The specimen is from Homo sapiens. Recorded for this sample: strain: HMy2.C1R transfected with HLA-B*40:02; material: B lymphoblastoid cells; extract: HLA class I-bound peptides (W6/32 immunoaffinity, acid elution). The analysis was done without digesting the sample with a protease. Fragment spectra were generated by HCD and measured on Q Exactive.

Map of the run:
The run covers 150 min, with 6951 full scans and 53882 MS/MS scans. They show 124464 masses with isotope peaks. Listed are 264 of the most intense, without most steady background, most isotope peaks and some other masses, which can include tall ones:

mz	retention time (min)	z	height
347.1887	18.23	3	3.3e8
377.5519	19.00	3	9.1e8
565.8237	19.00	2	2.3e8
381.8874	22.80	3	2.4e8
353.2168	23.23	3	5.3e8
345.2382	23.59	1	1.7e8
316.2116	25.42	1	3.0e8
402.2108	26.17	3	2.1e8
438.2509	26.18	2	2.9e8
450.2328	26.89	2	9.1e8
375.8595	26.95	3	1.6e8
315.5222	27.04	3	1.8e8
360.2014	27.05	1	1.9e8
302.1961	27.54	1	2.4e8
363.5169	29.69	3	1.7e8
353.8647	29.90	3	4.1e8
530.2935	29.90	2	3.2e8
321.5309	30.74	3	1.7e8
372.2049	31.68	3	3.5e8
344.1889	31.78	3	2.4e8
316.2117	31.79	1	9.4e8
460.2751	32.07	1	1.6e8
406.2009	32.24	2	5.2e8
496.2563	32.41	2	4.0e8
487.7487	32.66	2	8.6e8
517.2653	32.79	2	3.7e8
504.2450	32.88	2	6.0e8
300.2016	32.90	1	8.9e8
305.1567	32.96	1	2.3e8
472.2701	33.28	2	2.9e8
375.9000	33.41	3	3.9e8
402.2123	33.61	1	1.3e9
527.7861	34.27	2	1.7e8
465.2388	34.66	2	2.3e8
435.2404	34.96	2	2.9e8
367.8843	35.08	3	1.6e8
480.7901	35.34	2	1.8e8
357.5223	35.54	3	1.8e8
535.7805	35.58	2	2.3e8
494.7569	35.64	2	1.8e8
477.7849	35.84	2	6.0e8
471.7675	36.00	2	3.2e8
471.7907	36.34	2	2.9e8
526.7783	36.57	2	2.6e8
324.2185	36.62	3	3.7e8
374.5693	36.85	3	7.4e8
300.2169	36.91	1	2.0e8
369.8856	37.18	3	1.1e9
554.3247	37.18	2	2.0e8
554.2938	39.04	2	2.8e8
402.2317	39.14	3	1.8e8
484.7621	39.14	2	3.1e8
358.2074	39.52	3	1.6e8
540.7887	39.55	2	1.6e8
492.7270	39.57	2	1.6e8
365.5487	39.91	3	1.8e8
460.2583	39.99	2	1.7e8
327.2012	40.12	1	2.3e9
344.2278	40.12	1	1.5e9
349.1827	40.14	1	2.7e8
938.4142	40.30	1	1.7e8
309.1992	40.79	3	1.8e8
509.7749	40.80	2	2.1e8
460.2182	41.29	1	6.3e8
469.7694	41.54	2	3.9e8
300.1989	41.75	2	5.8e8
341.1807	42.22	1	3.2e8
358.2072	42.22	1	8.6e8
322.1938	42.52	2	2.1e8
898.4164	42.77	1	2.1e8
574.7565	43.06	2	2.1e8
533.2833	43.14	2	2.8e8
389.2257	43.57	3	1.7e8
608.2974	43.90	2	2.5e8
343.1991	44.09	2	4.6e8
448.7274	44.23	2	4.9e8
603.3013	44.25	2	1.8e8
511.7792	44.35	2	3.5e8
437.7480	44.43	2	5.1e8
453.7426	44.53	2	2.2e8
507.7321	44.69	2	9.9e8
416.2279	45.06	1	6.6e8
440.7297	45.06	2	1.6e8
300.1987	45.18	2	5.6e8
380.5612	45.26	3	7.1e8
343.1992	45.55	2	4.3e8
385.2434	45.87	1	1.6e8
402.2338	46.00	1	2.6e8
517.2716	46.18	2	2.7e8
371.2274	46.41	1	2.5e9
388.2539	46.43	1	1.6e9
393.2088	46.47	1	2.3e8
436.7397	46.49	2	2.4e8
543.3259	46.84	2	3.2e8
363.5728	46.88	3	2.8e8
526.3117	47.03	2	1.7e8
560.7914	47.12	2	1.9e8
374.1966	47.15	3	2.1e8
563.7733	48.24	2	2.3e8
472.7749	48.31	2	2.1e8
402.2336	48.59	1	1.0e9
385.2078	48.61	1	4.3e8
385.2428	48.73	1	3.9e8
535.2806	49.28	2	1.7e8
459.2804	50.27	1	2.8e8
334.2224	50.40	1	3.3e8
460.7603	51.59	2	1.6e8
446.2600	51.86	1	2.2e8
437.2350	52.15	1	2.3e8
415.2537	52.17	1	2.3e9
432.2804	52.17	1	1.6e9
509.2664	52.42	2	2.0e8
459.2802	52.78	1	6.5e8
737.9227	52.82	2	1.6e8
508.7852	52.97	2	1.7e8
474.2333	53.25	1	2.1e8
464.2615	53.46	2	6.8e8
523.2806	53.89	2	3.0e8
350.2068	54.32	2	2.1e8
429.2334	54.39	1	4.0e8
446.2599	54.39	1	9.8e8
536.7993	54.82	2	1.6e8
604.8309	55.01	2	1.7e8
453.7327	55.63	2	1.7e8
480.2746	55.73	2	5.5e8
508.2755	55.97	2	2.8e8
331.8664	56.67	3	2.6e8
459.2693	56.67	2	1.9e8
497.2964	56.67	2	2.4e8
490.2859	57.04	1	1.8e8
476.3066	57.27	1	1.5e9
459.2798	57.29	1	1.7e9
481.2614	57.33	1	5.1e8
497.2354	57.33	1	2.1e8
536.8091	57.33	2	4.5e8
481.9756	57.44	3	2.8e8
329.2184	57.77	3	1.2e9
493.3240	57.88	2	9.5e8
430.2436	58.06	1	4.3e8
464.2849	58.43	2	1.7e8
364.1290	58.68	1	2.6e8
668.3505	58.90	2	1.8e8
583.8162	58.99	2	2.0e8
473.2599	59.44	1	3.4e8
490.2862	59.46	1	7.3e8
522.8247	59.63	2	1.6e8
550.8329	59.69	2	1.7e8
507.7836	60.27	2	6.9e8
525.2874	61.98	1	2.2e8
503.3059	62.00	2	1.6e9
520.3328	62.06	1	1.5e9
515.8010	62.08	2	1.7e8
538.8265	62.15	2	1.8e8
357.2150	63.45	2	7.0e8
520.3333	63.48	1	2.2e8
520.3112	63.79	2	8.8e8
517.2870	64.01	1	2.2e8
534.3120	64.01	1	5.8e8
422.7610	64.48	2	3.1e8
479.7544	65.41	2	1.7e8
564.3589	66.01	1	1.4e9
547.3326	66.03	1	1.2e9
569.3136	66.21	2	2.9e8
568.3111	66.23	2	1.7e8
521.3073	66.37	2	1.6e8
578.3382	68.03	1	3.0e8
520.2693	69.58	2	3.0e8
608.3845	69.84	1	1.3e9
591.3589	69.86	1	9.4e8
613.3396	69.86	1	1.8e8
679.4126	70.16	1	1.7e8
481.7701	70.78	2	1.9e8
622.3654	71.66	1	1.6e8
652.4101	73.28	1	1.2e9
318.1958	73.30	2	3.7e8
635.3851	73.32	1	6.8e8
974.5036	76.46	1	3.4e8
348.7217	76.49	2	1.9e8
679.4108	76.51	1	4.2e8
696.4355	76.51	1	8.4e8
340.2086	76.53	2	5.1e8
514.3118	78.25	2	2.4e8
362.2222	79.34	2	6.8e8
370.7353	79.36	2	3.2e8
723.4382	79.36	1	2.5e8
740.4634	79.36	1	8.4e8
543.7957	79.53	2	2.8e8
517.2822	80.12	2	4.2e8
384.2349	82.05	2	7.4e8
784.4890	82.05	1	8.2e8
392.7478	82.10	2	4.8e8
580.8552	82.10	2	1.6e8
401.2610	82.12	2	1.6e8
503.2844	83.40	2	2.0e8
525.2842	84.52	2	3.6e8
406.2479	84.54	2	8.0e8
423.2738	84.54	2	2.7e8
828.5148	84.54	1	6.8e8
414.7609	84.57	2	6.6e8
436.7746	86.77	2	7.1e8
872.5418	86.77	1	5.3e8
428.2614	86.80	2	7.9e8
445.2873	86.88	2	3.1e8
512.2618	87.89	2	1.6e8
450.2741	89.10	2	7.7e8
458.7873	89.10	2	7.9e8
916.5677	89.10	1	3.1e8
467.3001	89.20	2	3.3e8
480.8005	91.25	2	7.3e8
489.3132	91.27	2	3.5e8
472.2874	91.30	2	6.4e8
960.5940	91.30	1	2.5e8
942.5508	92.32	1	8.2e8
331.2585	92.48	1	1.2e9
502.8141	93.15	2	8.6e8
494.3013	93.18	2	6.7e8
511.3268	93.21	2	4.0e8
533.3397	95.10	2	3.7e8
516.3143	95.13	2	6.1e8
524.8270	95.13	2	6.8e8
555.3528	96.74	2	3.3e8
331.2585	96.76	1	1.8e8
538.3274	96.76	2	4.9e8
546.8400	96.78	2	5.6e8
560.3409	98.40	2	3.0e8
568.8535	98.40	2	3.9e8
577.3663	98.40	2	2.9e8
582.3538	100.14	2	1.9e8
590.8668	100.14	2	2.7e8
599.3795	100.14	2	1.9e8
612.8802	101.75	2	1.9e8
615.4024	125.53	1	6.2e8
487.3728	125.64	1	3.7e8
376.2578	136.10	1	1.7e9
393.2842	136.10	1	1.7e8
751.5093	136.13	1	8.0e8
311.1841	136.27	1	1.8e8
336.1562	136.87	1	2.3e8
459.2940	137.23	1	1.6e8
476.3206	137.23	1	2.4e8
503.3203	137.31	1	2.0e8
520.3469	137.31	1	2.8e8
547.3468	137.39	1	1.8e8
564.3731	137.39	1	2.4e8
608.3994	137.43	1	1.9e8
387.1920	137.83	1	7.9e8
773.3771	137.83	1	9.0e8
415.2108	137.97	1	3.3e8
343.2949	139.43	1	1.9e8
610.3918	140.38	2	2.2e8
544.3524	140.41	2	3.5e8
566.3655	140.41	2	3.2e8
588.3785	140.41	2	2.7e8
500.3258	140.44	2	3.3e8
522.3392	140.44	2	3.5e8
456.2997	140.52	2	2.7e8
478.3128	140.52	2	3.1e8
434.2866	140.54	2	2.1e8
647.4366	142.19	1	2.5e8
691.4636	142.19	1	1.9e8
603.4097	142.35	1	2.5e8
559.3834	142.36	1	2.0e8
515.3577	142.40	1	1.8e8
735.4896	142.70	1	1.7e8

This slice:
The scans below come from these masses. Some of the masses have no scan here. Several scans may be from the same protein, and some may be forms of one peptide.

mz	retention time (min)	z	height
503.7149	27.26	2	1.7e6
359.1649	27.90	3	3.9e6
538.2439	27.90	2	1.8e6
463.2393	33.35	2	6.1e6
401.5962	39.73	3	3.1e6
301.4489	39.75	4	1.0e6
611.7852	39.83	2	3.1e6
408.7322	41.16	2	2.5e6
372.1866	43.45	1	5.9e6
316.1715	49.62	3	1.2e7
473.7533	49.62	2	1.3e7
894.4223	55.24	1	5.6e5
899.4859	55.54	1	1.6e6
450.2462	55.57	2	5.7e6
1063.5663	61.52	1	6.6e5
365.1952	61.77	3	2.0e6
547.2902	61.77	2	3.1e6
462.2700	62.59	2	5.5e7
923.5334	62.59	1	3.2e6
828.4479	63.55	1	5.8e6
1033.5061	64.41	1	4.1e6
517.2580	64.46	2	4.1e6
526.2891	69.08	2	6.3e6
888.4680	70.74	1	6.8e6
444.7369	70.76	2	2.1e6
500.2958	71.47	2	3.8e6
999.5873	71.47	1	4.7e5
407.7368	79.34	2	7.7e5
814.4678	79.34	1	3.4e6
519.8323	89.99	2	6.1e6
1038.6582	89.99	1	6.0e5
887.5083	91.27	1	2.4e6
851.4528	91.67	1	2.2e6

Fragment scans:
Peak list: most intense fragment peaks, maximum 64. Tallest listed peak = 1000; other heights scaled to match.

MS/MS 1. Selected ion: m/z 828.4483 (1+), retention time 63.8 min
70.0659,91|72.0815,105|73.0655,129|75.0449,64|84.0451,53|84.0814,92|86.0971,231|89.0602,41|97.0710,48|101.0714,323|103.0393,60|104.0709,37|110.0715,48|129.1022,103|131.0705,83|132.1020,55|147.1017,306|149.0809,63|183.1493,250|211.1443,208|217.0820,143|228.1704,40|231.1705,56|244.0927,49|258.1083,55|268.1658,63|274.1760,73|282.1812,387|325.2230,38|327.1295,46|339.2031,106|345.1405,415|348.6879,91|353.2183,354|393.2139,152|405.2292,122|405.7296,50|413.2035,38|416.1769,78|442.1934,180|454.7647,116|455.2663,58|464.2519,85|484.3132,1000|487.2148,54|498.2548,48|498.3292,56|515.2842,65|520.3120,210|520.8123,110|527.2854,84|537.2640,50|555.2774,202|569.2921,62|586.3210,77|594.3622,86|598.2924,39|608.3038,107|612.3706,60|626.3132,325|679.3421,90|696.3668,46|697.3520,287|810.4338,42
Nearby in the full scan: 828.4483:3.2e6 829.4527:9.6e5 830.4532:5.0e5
Peak assignments:
132.10: y1
274.18: y3
484.31: y5
612.37: y6
217.08: b2
345.14: b3
442.19: b4
555.28: b5
626.31: b6
697.35: b7
537.26: b5-H2O
608.30: b6-H2O
679.34: b7-H2O
527.29: a5
810.43: parent-H2O
183.15: int. PI-CO
211.14: int. PI
258.11: int. EQ
282.18: int. PIA
339.20: int. QPI
353.22: int. PIAA
70.07: imm. P
84.05: imm. E-H2O
86.10: imm. L/I
101.07: imm. Q
Suggested sequence: SEQPIAAL (prob. 99%)
Source protein: Serine--tRNA ligase, cytoplasmic (SARS1, P49591)

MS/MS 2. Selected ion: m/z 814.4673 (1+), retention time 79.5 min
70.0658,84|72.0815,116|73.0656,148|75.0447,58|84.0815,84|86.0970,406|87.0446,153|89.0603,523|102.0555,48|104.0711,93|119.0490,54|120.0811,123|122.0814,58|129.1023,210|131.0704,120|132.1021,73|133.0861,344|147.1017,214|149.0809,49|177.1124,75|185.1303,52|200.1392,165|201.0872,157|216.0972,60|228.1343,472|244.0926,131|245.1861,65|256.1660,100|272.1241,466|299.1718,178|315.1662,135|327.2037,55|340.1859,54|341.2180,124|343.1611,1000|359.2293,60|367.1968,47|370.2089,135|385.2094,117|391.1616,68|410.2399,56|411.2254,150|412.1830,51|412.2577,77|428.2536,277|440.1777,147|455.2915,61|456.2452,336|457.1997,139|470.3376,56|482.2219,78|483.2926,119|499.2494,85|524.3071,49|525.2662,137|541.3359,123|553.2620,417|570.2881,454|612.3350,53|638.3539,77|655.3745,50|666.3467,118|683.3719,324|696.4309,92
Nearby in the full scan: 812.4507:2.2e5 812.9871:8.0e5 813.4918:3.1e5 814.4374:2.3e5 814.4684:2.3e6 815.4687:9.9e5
Peak assignments:
132.10: y1
245.19: y2
359.23: y3
201.09: b2
272.12: b3
343.16: b4
456.25: b5
570.29: b6
683.37: b7
341.22: y3-H2O
455.29: y4-NH3
553.26: b6-NH3
666.35: b7-NH3
315.17: a4
428.25: a5
655.37: a7
256.17: int. AAI
299.17: int. AIN
370.21: int. AAIN
385.21: int. EAAI
412.26: int. AINI
86.10: imm. L/I
102.06: imm. E
Suggested sequence: AEAAINIL (prob. 95%)
Source protein: Interferon-inducible double-stranded RNA-dependent protein kinase activator A (PRKRA, O75569)

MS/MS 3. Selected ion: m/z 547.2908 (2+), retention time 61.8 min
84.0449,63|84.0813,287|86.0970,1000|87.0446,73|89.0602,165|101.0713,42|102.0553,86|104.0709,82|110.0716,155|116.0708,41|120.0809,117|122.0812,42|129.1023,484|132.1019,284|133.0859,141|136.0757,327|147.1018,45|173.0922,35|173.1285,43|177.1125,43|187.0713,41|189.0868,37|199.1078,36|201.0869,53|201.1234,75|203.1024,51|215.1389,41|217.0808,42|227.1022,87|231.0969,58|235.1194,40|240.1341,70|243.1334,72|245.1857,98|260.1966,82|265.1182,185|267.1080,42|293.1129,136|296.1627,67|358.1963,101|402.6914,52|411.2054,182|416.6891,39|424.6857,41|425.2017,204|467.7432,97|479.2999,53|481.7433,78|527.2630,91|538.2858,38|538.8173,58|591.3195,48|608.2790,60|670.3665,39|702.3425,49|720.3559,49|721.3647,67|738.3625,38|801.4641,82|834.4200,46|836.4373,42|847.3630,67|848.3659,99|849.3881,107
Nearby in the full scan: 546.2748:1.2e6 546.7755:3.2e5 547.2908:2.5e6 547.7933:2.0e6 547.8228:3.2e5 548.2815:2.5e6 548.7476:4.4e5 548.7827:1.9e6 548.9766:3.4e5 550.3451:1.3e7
Peak assignments:
132.10: y1
245.19: y2
479.30: y4
836.44: y7
849.39: b7
425.20: b7(2+)
481.74: b8(2+)
240.13: b2-H2O
416.69: b7-NH3(2+)
538.29: parent-H2O(2+)
84.04: imm. E-H2O
84.08: imm. K-NH3
86.10: imm. L/I
102.06: imm. E
110.07: imm. H
Suggested sequence: KEGWNPHLL (prob. 95%)
Source protein: Interleukin-21 receptor (IL21R, Q9HBE5)

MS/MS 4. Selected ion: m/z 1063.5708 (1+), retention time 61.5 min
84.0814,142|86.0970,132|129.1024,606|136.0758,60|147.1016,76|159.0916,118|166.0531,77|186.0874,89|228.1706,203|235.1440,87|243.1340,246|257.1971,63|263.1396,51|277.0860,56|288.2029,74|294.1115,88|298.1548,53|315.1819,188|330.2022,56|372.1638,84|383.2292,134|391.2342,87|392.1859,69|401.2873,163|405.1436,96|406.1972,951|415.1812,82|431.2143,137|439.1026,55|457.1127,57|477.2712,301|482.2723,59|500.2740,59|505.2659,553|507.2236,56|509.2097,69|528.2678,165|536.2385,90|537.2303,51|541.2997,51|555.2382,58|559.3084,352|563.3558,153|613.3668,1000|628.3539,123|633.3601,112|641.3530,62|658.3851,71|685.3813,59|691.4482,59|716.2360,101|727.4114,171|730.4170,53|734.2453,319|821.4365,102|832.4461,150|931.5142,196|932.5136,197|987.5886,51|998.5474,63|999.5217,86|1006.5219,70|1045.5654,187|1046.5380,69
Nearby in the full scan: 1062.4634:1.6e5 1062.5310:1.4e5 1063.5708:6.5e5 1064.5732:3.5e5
Peak assignments:
431.21: y4
559.31: y5
821.44: y7
243.13: b2
406.20: b3
505.27: b4
633.36: b5
730.42: b6
541.30: y5-H2O
641.35: y6-NH3
477.27: a4
1045.57: parent-H2O
1046.54: parent-NH3
391.23: int. YVK
84.08: imm. K-NH3
86.10: imm. L/I
136.08: imm. Y
Suggested sequence: IEYVKPSDL (prob. 99%)
Source protein: CDK5 and ABL1 enzyme substrate 2 (CABLES2, Q9BTV7)

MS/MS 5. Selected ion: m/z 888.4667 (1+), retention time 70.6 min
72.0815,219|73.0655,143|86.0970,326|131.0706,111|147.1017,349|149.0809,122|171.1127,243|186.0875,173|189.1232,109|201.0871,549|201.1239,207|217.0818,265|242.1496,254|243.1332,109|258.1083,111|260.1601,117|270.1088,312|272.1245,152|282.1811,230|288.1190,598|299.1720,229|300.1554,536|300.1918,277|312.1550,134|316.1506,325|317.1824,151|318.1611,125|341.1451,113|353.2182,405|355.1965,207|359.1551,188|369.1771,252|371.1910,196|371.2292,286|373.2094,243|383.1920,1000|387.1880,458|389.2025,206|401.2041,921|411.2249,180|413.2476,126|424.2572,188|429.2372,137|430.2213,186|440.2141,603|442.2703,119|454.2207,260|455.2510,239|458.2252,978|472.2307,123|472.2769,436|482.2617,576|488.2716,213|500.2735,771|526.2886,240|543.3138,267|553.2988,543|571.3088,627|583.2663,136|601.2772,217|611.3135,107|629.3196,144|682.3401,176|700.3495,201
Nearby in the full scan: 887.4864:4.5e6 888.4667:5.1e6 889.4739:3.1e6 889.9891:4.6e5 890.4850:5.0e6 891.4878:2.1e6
Peak assignments:
189.12: y2
389.20: y4
488.27: y5
201.09: b2
288.12: b3
401.20: b4
500.27: b5
571.31: b6
700.35: b7
171.11: y2-H2O
300.16: y3-H2O
371.19: y4-H2O
383.19: b4-H2O
482.26: b5-H2O
553.30: b6-H2O
682.34: b7-H2O
373.21: a4
472.28: a5
543.31: a6
258.11: int. AEG
282.18: int. SLV-H2O
300.19: int. SLV
371.23: int. SLVA
429.24: int. ESLV
72.08: imm. V
86.10: imm. L/I
Suggested sequence: AESLVAEGL (prob. 99%)
Source protein: Staphylococcal nuclease domain-containing protein 1 (SND1, Q7KZF4)

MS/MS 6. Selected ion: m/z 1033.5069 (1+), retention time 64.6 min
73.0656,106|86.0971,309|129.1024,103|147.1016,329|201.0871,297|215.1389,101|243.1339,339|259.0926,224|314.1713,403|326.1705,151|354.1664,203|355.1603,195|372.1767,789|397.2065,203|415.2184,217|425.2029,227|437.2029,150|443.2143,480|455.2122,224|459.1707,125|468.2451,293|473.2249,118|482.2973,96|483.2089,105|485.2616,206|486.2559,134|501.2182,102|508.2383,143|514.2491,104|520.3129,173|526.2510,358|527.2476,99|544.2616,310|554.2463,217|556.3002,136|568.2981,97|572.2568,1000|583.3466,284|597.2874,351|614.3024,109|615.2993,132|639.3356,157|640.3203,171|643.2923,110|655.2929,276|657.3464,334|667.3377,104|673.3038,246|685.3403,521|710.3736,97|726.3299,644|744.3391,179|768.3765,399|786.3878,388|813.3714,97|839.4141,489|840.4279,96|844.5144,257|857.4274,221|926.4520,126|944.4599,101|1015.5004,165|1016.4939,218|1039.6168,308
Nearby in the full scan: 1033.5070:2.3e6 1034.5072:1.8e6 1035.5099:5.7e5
Peak assignments:
201.09: b2
314.17: b3
443.21: b4
572.26: b5
685.34: b6
786.39: b7
857.43: b8
944.46: b9
554.25: b5-H2O
768.38: b7-H2O
839.41: b8-H2O
926.45: b9-H2O
415.22: a4
544.26: a5
657.35: a6
1015.50: parent-H2O
354.17: int. EIE-H2O
372.18: int. EIE
473.22: int. EELT
485.26: int. IEEL
501.22: int. EIEE
86.10: imm. L/I
Suggested sequence: AEIEELTASA (prob. 99%)
Source protein: PRELI domain containing protein 3B (PRELID3B, Q9Y3B1)

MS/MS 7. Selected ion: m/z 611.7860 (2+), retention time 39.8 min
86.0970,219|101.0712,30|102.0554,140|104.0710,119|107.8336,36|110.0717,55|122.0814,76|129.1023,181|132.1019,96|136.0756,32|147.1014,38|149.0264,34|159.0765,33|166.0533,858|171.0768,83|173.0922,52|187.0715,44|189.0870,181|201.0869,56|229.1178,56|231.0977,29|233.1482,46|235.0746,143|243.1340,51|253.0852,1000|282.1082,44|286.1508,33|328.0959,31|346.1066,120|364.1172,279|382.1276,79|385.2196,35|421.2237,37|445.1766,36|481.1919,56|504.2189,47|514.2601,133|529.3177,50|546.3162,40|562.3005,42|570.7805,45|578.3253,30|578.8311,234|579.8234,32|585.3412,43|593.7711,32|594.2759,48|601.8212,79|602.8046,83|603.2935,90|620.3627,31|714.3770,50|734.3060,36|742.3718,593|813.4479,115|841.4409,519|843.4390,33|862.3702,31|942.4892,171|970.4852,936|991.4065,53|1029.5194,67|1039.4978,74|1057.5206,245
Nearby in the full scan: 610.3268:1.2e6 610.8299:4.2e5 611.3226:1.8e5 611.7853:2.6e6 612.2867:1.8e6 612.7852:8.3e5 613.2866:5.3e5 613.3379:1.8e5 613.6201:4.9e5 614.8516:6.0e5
Peak assignments:
166.05: y1
253.09: y2
382.13: y3
481.19: y4
286.15: b2
385.22: b3
514.26: b4
742.37: b6
841.44: b7
421.22: b7(2+)
970.49: b8
1057.52: b9
189.09: y2-CH4SO
235.07: y2-H2O
364.12: y3-H2O
1039.50: b9-H2O
714.38: a6
813.45: a7
942.49: a8
1029.52: a9
229.12: int. EV
102.06: imm. E
Suggested sequence: REVEVEVESM(+15.99) (prob. 99%)
Source protein: Staphylococcal nuclease domain-containing protein 1 (SND1, Q7KZF4)

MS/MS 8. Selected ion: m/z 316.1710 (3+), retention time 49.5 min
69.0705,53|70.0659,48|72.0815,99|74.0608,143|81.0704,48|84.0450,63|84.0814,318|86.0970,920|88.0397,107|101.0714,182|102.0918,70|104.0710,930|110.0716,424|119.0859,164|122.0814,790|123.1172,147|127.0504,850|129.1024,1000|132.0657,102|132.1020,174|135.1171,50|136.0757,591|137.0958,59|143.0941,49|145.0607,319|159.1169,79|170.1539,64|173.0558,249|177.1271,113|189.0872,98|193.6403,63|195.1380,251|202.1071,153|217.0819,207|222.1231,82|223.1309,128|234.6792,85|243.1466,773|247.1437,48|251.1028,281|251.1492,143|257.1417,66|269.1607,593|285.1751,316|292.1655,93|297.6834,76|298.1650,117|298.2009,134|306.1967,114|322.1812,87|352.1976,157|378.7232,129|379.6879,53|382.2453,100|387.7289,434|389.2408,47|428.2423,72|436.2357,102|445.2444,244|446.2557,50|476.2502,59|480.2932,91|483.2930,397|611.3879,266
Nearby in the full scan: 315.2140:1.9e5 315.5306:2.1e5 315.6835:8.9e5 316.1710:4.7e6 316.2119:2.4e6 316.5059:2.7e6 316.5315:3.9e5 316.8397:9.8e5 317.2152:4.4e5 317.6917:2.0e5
Peak assignments:
132.10: y1
269.16: y2
382.25: y3
483.29: y4
611.39: y5
306.20: y5(2+)
387.73: y6(2+)
445.24: y7(2+)
173.06: b2
251.15: y2-H2O
297.68: y5-NH3(2+)
378.72: y6-H2O(2+)
436.24: y7-H2O(2+)
145.06: a2
352.20: int. TIH
480.29: int. KTIH
74.06: imm. T
84.08: imm. K-NH3
86.10: imm. L/I
88.04: imm. D
110.07: imm. H
136.08: imm. Y
Suggested sequence: GDYKTIHL (prob. 99%)
Source protein: Staphylococcal nuclease domain-containing protein 1 (SND1, Q7KZF4)

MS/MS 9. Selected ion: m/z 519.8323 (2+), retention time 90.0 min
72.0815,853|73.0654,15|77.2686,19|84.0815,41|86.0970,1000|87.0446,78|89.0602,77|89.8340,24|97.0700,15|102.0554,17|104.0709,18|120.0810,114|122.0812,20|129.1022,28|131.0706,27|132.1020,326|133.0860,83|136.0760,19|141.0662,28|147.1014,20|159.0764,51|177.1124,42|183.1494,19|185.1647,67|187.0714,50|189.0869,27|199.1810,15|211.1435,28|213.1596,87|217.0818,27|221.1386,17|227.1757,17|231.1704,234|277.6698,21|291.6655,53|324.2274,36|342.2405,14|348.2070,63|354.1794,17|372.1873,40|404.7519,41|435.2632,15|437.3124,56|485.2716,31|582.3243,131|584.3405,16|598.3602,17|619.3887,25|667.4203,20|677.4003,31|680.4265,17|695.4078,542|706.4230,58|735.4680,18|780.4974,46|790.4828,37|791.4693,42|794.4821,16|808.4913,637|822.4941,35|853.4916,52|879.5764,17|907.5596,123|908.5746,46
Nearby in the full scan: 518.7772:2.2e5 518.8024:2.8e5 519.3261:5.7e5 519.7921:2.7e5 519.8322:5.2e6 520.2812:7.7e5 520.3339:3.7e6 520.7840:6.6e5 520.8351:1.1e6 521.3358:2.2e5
Peak assignments:
132.10: y1
231.17: y2
372.19: b3
582.32: b5
291.67: b5(2+)
695.41: b6
348.21: b6(2+)
808.49: b7
404.75: b7(2+)
907.56: b8
213.16: y2-H2O
354.18: b3-H2O
677.40: b6-H2O
790.48: b7-H2O
791.47: b7-NH3
780.50: a7
183.15: int. PI-CO
199.18: int. II-CO
211.14: int. PI
227.18: int. II
324.23: int. PII
437.31: int. PIIL
72.08: imm. V
84.08: imm. K-NH3
86.10: imm. L/I
Suggested sequence: KDQPIILVL (prob. 95%)
Source protein: Malate dehydrogenase, cytoplasmic (MDH1, P40925)

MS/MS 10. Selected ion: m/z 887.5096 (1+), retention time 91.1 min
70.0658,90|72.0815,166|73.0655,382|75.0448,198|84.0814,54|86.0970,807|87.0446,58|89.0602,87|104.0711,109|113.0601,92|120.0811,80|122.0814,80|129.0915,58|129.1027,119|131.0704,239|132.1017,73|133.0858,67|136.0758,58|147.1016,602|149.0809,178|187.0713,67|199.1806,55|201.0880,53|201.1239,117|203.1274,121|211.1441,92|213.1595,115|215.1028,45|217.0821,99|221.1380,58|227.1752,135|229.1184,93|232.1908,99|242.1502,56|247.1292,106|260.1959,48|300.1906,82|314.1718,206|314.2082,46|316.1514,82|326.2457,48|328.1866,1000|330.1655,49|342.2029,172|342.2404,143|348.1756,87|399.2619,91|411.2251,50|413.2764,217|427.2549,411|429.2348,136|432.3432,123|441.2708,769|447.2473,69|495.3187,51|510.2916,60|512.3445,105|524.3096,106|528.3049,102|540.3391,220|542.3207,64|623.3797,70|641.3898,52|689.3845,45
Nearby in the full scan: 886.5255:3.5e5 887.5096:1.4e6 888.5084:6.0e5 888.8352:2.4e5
Peak assignments:
132.10: y1
247.13: y2
348.18: y3
447.25: y4
215.10: b2
328.19: b3
441.27: b4
540.34: b5
641.39: b6
229.12: y2-H2O
330.17: y3-H2O
429.23: y4-H2O
542.32: y5-H2O
623.38: b6-H2O
300.19: a3
413.28: a4
512.34: a5
314.21: int. IVT
316.15: int. VTD
326.25: int. IIV
342.20: int. DII
72.08: imm. V
86.10: imm. L/I
Suggested sequence: VDIIVTDL (prob. 85%); or VDLLSLEV (prob. 10%)
Source protein: tRNA (guanine(6)-N(2))-methyltransferase THUMP3 (THUMPD3, Q9BV44)

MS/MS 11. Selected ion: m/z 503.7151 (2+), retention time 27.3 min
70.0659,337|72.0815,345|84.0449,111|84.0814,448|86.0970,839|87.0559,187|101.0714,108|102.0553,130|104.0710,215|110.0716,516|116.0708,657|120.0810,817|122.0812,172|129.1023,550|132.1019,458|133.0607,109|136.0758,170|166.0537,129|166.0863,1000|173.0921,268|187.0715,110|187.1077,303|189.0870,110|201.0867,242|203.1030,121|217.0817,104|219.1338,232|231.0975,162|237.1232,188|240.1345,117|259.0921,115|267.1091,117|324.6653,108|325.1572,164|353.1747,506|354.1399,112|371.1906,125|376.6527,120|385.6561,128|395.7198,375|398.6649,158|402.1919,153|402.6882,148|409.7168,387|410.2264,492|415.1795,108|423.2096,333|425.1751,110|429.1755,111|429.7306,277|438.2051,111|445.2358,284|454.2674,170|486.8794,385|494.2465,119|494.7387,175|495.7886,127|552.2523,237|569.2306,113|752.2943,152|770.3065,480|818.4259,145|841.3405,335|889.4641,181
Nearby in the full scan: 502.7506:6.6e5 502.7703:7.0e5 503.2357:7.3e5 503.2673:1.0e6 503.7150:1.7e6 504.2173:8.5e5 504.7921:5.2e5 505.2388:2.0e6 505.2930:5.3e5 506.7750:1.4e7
Peak assignments:
166.09: y1
237.12: y2
217.08: b2
354.14: b3
425.18: b4
569.23: b6
770.31: b8
385.66: b8(2+)
841.34: b9
752.29: b8-H2O
376.65: b8-H2O(2+)
189.09: a2
84.04: imm. E-H2O
87.06: imm. N
102.06: imm. E
110.07: imm. H
120.08: imm. F
Suggested sequence: SEHAGSSNAF (prob. 99%)
Source protein: Insulin-degrading enzyme (IDE, P14735)

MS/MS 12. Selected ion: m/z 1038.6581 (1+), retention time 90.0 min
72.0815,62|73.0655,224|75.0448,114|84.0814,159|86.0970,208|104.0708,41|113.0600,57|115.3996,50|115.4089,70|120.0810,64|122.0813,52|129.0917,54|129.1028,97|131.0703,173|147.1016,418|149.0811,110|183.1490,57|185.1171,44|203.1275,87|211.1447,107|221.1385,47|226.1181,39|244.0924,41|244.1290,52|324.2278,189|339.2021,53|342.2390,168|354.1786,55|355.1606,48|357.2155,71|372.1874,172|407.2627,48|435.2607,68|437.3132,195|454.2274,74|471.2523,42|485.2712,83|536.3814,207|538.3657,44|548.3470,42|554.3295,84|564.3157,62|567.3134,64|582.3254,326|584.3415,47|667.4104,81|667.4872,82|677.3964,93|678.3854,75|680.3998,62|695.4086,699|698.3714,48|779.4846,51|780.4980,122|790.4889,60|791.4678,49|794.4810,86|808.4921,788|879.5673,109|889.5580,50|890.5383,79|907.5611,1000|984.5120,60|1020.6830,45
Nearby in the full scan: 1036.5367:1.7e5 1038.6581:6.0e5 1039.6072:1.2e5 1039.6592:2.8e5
The same neutral mass as scan 9, at another charge and at about the same time. Shared peaks include that scan's b3, b5, b6, b7 and b8.
Peak assignments:
244.13: b2
372.19: b3
582.33: b5
695.41: b6
808.49: b7
907.56: b8
564.32: b5-H2O
677.40: b6-H2O
678.39: b6-NH3
790.49: b7-H2O
791.47: b7-NH3
889.56: b8-H2O
890.54: b8-NH3
554.33: a5
667.41: a6
780.50: a7
879.57: a8
183.15: int. PI-CO
211.14: int. PI
226.12: int. QP
244.09: int. DQ
324.23: int. PII
339.20: int. QPI
437.31: int. PIIL
454.23: int. DQPI
536.38: int. PIILV
72.08: imm. V
84.08: imm. K-NH3
86.10: imm. L/I
Suggested sequence: KDQPIILVL (prob. 99%)
Source protein: Malate dehydrogenase, cytoplasmic (MDH1, P40925)

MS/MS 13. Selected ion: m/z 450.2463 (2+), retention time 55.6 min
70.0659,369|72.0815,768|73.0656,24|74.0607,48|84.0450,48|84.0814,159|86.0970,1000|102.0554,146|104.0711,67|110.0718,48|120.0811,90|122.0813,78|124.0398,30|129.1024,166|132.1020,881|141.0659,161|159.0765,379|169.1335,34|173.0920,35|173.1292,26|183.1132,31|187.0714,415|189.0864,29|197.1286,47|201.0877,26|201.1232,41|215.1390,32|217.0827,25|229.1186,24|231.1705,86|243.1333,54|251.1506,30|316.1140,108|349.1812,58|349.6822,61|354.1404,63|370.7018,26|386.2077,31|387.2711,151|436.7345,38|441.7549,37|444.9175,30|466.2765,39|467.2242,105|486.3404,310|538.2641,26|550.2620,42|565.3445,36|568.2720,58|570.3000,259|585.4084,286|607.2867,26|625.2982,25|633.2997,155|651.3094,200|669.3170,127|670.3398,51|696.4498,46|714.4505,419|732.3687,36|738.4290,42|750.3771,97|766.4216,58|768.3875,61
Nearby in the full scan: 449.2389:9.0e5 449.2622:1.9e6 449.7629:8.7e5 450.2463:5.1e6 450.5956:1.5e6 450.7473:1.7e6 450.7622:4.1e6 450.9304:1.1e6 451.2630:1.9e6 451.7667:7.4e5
Peak assignments:
132.10: y1
231.17: y2
217.08: b2
354.14: b3
467.22: b4
568.27: b5
669.32: b6
768.39: b7
550.26: b5-H2O
651.31: b6-H2O
750.38: b7-H2O
74.06: a1
189.09: a2
173.13: int. TV-CO
183.11: int. TV-H2O
197.13: int. LT-H2O
201.12: int. TV
215.14: int. LT
251.15: int. HL
72.08: imm. V
86.10: imm. L/I
110.07: imm. H
Suggested sequence: TDHLTTVL (prob. 95%)
Source protein: Uncharacterized protein C8orf76 (C8orf76, Q96K31) (or a close relative)
Probably co-isolated: GEEVVRVL, charge 2, m/z 450.76; its peaks: b2 187.07, b3 316.11, y3 387.27, y4 486.34, y5 585.41, y6 714.45

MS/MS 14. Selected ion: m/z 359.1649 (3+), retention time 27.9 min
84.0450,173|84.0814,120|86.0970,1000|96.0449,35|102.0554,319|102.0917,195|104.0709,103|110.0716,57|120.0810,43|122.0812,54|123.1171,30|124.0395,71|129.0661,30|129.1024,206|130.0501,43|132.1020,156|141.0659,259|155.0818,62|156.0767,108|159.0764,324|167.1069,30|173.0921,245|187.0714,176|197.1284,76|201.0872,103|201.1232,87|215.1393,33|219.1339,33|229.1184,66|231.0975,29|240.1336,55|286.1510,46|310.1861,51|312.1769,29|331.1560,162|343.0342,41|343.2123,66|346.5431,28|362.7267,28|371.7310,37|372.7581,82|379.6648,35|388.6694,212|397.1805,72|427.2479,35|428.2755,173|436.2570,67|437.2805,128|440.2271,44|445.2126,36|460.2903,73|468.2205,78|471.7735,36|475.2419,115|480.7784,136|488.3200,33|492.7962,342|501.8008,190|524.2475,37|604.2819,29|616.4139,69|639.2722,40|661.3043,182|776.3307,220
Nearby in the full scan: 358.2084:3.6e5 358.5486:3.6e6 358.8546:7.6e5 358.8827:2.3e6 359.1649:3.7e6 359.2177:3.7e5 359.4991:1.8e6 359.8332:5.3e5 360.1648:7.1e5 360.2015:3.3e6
Peak assignments:
156.08: y1
312.18: y2
475.24: y3
604.28: y4
661.30: y5
331.16: y5(2+)
776.33: y6
388.67: y6(2+)
445.21: y7(2+)
187.07: b2
379.66: y6-H2O(2+)
159.08: a2
84.05: imm. E-H2O
86.10: imm. L/I
102.06: imm. E
110.07: imm. H
Suggested sequence: GEIDGEYRH (prob. 99%)
Source protein: Coatomer subunit delta (ARCN1, P48444)

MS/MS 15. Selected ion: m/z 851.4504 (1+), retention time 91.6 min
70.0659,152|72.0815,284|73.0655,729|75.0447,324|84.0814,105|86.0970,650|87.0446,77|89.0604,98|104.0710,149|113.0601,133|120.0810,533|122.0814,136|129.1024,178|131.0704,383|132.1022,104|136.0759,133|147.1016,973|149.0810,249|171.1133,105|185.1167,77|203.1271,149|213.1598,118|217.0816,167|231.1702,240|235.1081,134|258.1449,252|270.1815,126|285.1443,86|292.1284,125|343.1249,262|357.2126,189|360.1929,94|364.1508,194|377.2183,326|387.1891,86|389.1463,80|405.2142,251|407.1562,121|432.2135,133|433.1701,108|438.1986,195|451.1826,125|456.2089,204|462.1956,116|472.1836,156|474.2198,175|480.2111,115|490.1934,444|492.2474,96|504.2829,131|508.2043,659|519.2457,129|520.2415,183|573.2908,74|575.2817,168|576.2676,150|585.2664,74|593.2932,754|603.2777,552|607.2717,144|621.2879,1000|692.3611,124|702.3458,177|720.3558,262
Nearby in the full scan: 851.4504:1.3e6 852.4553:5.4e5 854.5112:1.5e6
Peak assignments:
132.10: y1
231.17: y2
217.08: b2
364.15: b3
451.18: b4
508.20: b5
621.29: b6
720.36: b7
213.16: y2-H2O
433.17: b4-H2O
490.19: b5-H2O
603.28: b6-H2O
702.35: b7-H2O
480.21: a5
593.29: a6
692.36: a7
258.14: int. SGI
270.18: int. GIV
292.13: int. FSG
357.21: int. SGIV
405.21: int. FSGI
407.16: int. DFSG
72.08: imm. V
86.10: imm. L/I
120.08: imm. F
Suggested sequence: TDFSGIVL (prob. 99%)
Source protein: General transcription factor 3C polypeptide 3 (GTF3C3, Q9Y5Q9)

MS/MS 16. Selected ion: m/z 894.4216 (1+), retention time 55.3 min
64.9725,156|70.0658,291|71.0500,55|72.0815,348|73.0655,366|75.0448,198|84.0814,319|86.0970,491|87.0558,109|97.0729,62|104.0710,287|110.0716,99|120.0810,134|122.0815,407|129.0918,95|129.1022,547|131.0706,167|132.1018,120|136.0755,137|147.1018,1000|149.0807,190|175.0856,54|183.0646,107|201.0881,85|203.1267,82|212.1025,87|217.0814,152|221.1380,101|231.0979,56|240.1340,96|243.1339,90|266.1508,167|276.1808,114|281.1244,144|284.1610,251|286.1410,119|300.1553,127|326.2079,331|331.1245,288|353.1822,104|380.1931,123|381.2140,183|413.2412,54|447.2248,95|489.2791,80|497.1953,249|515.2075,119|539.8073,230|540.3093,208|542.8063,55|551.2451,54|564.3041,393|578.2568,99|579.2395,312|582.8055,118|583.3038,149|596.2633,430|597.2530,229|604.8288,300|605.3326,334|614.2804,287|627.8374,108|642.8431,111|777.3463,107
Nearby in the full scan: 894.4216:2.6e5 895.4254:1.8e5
Peak assignments:
564.30: y5
217.08: b2
331.12: b3
515.21: b5
614.28: b6
777.35: b7
497.20: b5-H2O
596.26: b6-H2O
597.25: b6-NH3
266.15: int. PSV-H2O
284.16: int. PSV
447.22: int. PSVY
70.07: imm. P
72.08: imm. V
87.06: imm. N
136.08: imm. Y
Suggested sequence: SENPSVYV (prob. 99%)
Source protein: Splicing factor U2AF 65 kDa subunit (U2AF2, P26368)

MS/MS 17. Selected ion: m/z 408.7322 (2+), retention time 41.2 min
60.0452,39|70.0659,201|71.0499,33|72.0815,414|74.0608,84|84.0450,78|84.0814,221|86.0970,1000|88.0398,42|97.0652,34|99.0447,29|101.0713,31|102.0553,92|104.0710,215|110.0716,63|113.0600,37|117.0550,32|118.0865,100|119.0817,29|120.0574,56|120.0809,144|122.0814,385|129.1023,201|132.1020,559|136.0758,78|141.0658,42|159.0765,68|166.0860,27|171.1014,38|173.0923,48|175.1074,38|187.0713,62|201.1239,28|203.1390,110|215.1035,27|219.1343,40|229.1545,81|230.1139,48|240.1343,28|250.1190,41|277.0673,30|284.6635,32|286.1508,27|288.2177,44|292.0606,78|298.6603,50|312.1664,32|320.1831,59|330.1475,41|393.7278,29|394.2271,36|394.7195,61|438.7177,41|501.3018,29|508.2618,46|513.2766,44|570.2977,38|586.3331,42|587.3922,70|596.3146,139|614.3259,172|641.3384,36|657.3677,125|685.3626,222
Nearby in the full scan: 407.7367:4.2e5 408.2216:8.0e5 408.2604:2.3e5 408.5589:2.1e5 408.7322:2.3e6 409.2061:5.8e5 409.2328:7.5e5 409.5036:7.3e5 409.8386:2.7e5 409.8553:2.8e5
Peak assignments:
132.10: y1
203.14: y2
286.15: b2
513.28: b5
614.33: b6
685.36: b7
596.31: b6-H2O
298.66: b6-H2O(2+)
586.33: a6
657.37: a7
230.11: int. GTA
74.06: imm. T
84.05: imm. E-H2O
86.10: imm. L/I
102.06: imm. E
Suggested sequence: RELGGTAL (prob. 95%)
Source protein: Zinc finger protein 335 (ZNF335, Q9H4Z2)

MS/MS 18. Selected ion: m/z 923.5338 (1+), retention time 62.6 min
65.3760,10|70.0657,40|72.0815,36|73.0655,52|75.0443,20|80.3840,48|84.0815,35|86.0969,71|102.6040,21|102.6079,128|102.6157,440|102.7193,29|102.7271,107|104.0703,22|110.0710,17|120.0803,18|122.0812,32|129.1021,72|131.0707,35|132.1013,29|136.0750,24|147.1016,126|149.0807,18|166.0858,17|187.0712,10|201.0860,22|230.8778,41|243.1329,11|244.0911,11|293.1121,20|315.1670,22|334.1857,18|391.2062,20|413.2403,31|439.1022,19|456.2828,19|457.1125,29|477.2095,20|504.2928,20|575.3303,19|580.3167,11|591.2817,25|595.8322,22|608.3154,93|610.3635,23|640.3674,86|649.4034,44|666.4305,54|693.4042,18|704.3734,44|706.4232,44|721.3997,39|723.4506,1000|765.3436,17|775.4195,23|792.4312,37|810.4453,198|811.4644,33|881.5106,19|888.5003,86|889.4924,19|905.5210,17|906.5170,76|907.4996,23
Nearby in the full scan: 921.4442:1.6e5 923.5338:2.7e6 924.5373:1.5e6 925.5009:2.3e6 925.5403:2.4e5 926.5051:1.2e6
Peak assignments:
132.10: y1
666.43: y6
723.45: y7
201.09: b2
608.32: b6
721.40: b7
792.43: b8
649.40: y6-NH3
706.42: y7-NH3
591.28: b6-NH3
704.37: b7-NH3
775.42: b8-NH3
580.32: a6
693.40: a7
905.52: parent-H2O
187.07: int. EG
70.07: imm. P
86.10: imm. L/I
Suggested sequence: AEGPPRLAI (prob. 99%)
Source protein: Myeloid leukemia factor 2 (MLF2, Q15773)

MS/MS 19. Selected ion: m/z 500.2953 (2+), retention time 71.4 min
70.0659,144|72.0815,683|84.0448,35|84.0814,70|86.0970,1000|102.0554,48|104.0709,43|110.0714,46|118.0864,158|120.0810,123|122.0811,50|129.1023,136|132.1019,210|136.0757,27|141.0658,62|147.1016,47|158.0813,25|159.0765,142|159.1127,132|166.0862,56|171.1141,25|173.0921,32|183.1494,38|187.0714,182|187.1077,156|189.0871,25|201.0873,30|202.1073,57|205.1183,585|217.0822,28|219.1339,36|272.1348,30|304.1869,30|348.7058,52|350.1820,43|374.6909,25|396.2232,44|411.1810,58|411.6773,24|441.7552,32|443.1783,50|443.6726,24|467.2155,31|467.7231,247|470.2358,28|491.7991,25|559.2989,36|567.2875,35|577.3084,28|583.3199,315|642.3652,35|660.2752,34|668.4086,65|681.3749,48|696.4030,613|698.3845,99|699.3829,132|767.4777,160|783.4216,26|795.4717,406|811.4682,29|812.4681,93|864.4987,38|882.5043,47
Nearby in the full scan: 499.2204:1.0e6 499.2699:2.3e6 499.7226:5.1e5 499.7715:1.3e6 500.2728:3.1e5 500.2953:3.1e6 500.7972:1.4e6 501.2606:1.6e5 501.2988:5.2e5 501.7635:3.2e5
Peak assignments:
118.09: y1
205.12: y2
304.19: y3
272.13: b2
470.24: b4
583.32: b5
696.40: b6
348.71: b6(2+)
795.47: b7
882.50: b8
441.76: b8(2+)
187.11: y2-H2O
864.50: b8-H2O
668.41: a6
767.48: a7
70.07: imm. P
72.08: imm. V
86.10: imm. L/I
Suggested sequence: RDPTLLVSV (prob. 99%)
Source protein: Exocyst complex component 3 (EXOC3, O60645)

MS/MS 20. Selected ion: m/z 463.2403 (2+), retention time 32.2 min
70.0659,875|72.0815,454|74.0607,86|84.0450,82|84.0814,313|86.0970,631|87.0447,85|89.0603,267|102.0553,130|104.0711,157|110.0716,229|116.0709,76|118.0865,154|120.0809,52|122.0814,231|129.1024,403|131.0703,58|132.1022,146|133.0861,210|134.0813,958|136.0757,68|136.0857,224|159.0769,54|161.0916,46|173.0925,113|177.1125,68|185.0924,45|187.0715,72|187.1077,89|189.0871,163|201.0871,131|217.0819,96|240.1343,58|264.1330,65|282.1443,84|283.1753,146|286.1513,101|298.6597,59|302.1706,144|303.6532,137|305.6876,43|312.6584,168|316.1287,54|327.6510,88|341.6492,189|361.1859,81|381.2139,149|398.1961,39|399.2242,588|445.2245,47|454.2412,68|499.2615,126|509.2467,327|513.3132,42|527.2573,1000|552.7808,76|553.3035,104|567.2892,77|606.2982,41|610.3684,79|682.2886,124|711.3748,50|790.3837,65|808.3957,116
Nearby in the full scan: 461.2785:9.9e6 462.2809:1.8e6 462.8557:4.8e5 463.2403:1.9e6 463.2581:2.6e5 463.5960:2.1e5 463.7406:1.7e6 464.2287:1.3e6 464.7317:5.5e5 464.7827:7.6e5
Peak assignments:
118.09: y1
302.17: y3
399.22: y4
286.15: b2
527.26: b5
264.13: b5(2+)
312.66: b6(2+)
361.19: b7(2+)
808.40: b8
187.11: y2-H2O
381.21: y4-H2O
509.25: b5-H2O
606.30: b6-H2O
303.65: b6-H2O(2+)
790.38: b8-H2O
499.26: a5
185.09: int. SP
282.14: int. SPP
70.07: imm. P
72.08: imm. V
84.05: imm. E-H2O
102.06: imm. E
Suggested sequence: REPGSPPSV (prob. 99%)
Source protein: Coiled-coil domain-containing protein 86 (CCDC86, Q9H6F5)

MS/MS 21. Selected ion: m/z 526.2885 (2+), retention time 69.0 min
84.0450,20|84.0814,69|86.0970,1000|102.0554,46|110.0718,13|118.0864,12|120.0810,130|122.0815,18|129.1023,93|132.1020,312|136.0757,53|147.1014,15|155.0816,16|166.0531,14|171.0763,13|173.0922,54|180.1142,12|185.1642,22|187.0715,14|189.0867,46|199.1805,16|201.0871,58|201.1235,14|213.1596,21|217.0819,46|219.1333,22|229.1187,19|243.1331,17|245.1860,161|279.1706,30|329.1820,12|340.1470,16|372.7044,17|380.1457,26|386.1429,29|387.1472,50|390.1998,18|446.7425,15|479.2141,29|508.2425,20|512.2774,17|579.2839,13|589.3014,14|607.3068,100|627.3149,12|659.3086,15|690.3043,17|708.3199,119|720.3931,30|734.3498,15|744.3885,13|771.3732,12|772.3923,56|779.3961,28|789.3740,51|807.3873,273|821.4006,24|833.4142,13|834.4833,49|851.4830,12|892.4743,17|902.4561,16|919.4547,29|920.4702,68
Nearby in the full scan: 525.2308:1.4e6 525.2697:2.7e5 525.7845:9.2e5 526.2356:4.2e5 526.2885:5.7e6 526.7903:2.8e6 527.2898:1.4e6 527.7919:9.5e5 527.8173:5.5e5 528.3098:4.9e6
Peak assignments:
132.10: y1
245.19: y2
851.48: y7
201.09: b2
329.18: b3
708.32: b6
807.39: b7
920.47: b8
690.30: b6-H2O
789.37: b7-H2O
902.46: b8-H2O
173.09: a2
779.40: a7
892.47: a8
185.16: int. VL-CO
201.12: int. EV-CO
213.16: int. VL
229.12: int. EV
380.15: int. SYE
479.21: int. SYEV
508.24: int. EKSY
84.05: imm. E-H2O
84.08: imm. K-NH3
86.10: imm. L/I
102.06: imm. E
136.08: imm. Y
Suggested sequence: AEKSYEVLL (prob. 99%)
Source protein: E3 ubiquitin-protein ligase UBR3 (UBR3, Q6ZT12)

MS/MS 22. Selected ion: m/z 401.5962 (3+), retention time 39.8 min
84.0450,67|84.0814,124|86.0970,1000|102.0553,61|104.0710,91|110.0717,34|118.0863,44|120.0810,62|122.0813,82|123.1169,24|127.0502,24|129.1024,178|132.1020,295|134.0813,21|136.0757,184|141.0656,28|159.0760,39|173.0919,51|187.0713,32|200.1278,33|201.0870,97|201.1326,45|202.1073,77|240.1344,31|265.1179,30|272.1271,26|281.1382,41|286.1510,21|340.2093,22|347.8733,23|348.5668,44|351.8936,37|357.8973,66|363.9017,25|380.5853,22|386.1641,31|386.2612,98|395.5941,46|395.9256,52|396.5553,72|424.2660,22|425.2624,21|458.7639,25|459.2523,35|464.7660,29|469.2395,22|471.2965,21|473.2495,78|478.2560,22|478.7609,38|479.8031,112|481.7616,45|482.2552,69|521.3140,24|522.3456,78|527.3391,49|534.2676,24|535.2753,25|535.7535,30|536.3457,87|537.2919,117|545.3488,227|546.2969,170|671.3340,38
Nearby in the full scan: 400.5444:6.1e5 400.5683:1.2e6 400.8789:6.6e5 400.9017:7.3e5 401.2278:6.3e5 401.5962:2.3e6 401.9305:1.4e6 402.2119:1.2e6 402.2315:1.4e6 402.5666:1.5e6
Peak assignments:
132.10: y1
286.15: b2
546.30: b4
479.80: b7(2+)
536.35: b8(2+)
471.30: b7-NH3(2+)
527.34: b8-H2O(2+)
395.59: parent-H2O(3+)
395.93: parent-NH3(3+)
84.05: imm. E-H2O
84.08: imm. K-NH3
86.10: imm. L/I
102.06: imm. E
120.08: imm. F
Suggested sequence: REFLRKKLI (prob. 90%)
Source protein: Staphylococcal nuclease domain-containing protein 1 (SND1, Q7KZF4)

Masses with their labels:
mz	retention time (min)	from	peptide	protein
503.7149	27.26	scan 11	SEHAGSSNAF	IDE
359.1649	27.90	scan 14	GEIDGEYRH	ARCN1
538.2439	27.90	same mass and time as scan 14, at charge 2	GEIDGEYRH	ARCN1
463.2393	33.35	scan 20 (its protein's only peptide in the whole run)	REPGSPPSV	CCDC86 (rests on one peptide)
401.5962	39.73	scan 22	REFLRKKLI	SND1
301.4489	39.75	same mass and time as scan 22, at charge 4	REFLRKKLI	SND1
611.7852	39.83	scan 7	REVEVEVESM(+15.99)	SND1
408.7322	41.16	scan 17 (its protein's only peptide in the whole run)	RELGGTAL	ZNF335 (rests on one peptide)
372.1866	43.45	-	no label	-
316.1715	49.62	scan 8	GDYKTIHL	SND1
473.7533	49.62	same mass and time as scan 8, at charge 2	GDYKTIHL	SND1
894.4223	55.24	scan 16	SENPSVYV	U2AF2
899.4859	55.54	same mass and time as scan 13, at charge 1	TDHLTTVL	C8orf76 (or a close relative)
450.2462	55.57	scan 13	TDHLTTVL	C8orf76 (or a close relative)
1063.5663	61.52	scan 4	IEYVKPSDL	CABLES2
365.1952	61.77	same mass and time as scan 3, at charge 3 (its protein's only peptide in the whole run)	KEGWNPHLL	IL21R (rests on one peptide)
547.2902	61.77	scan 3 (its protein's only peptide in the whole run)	KEGWNPHLL	IL21R (rests on one peptide)
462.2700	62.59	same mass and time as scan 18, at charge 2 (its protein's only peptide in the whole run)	AEGPPRLAI	MLF2 (rests on one peptide)
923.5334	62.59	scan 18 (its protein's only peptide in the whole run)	AEGPPRLAI	MLF2 (rests on one peptide)
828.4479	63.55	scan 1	SEQPIAAL	SARS1
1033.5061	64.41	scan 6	AEIEELTASA	PRELID3B
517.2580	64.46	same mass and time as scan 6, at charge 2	AEIEELTASA	PRELID3B
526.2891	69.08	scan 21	AEKSYEVLL	UBR3
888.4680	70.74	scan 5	AESLVAEGL	SND1
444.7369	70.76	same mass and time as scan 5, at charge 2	AESLVAEGL	SND1
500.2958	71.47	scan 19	RDPTLLVSV	EXOC3
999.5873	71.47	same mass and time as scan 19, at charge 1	RDPTLLVSV	EXOC3
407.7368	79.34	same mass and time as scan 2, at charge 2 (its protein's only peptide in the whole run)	AEAAINIL	PRKRA (rests on one peptide)
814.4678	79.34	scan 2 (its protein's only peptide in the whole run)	AEAAINIL	PRKRA (rests on one peptide)
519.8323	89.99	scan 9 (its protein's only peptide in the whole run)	KDQPIILVL	MDH1 (rests on one peptide)
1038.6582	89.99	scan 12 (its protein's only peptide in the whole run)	KDQPIILVL	MDH1 (rests on one peptide)
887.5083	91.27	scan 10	VDIIVTDL	THUMPD3
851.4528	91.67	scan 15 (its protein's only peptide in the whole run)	TDFSGIVL	GTF3C3 (rests on one peptide)

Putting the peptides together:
- Scans 5, 7, 8 and 22: 4 peptides of Staphylococcal nuclease domain-containing protein 1 (SND1, Q7KZF4). These scans cover residues 83-91, 124-132, 363-370 and 592-601 of its 910 residues.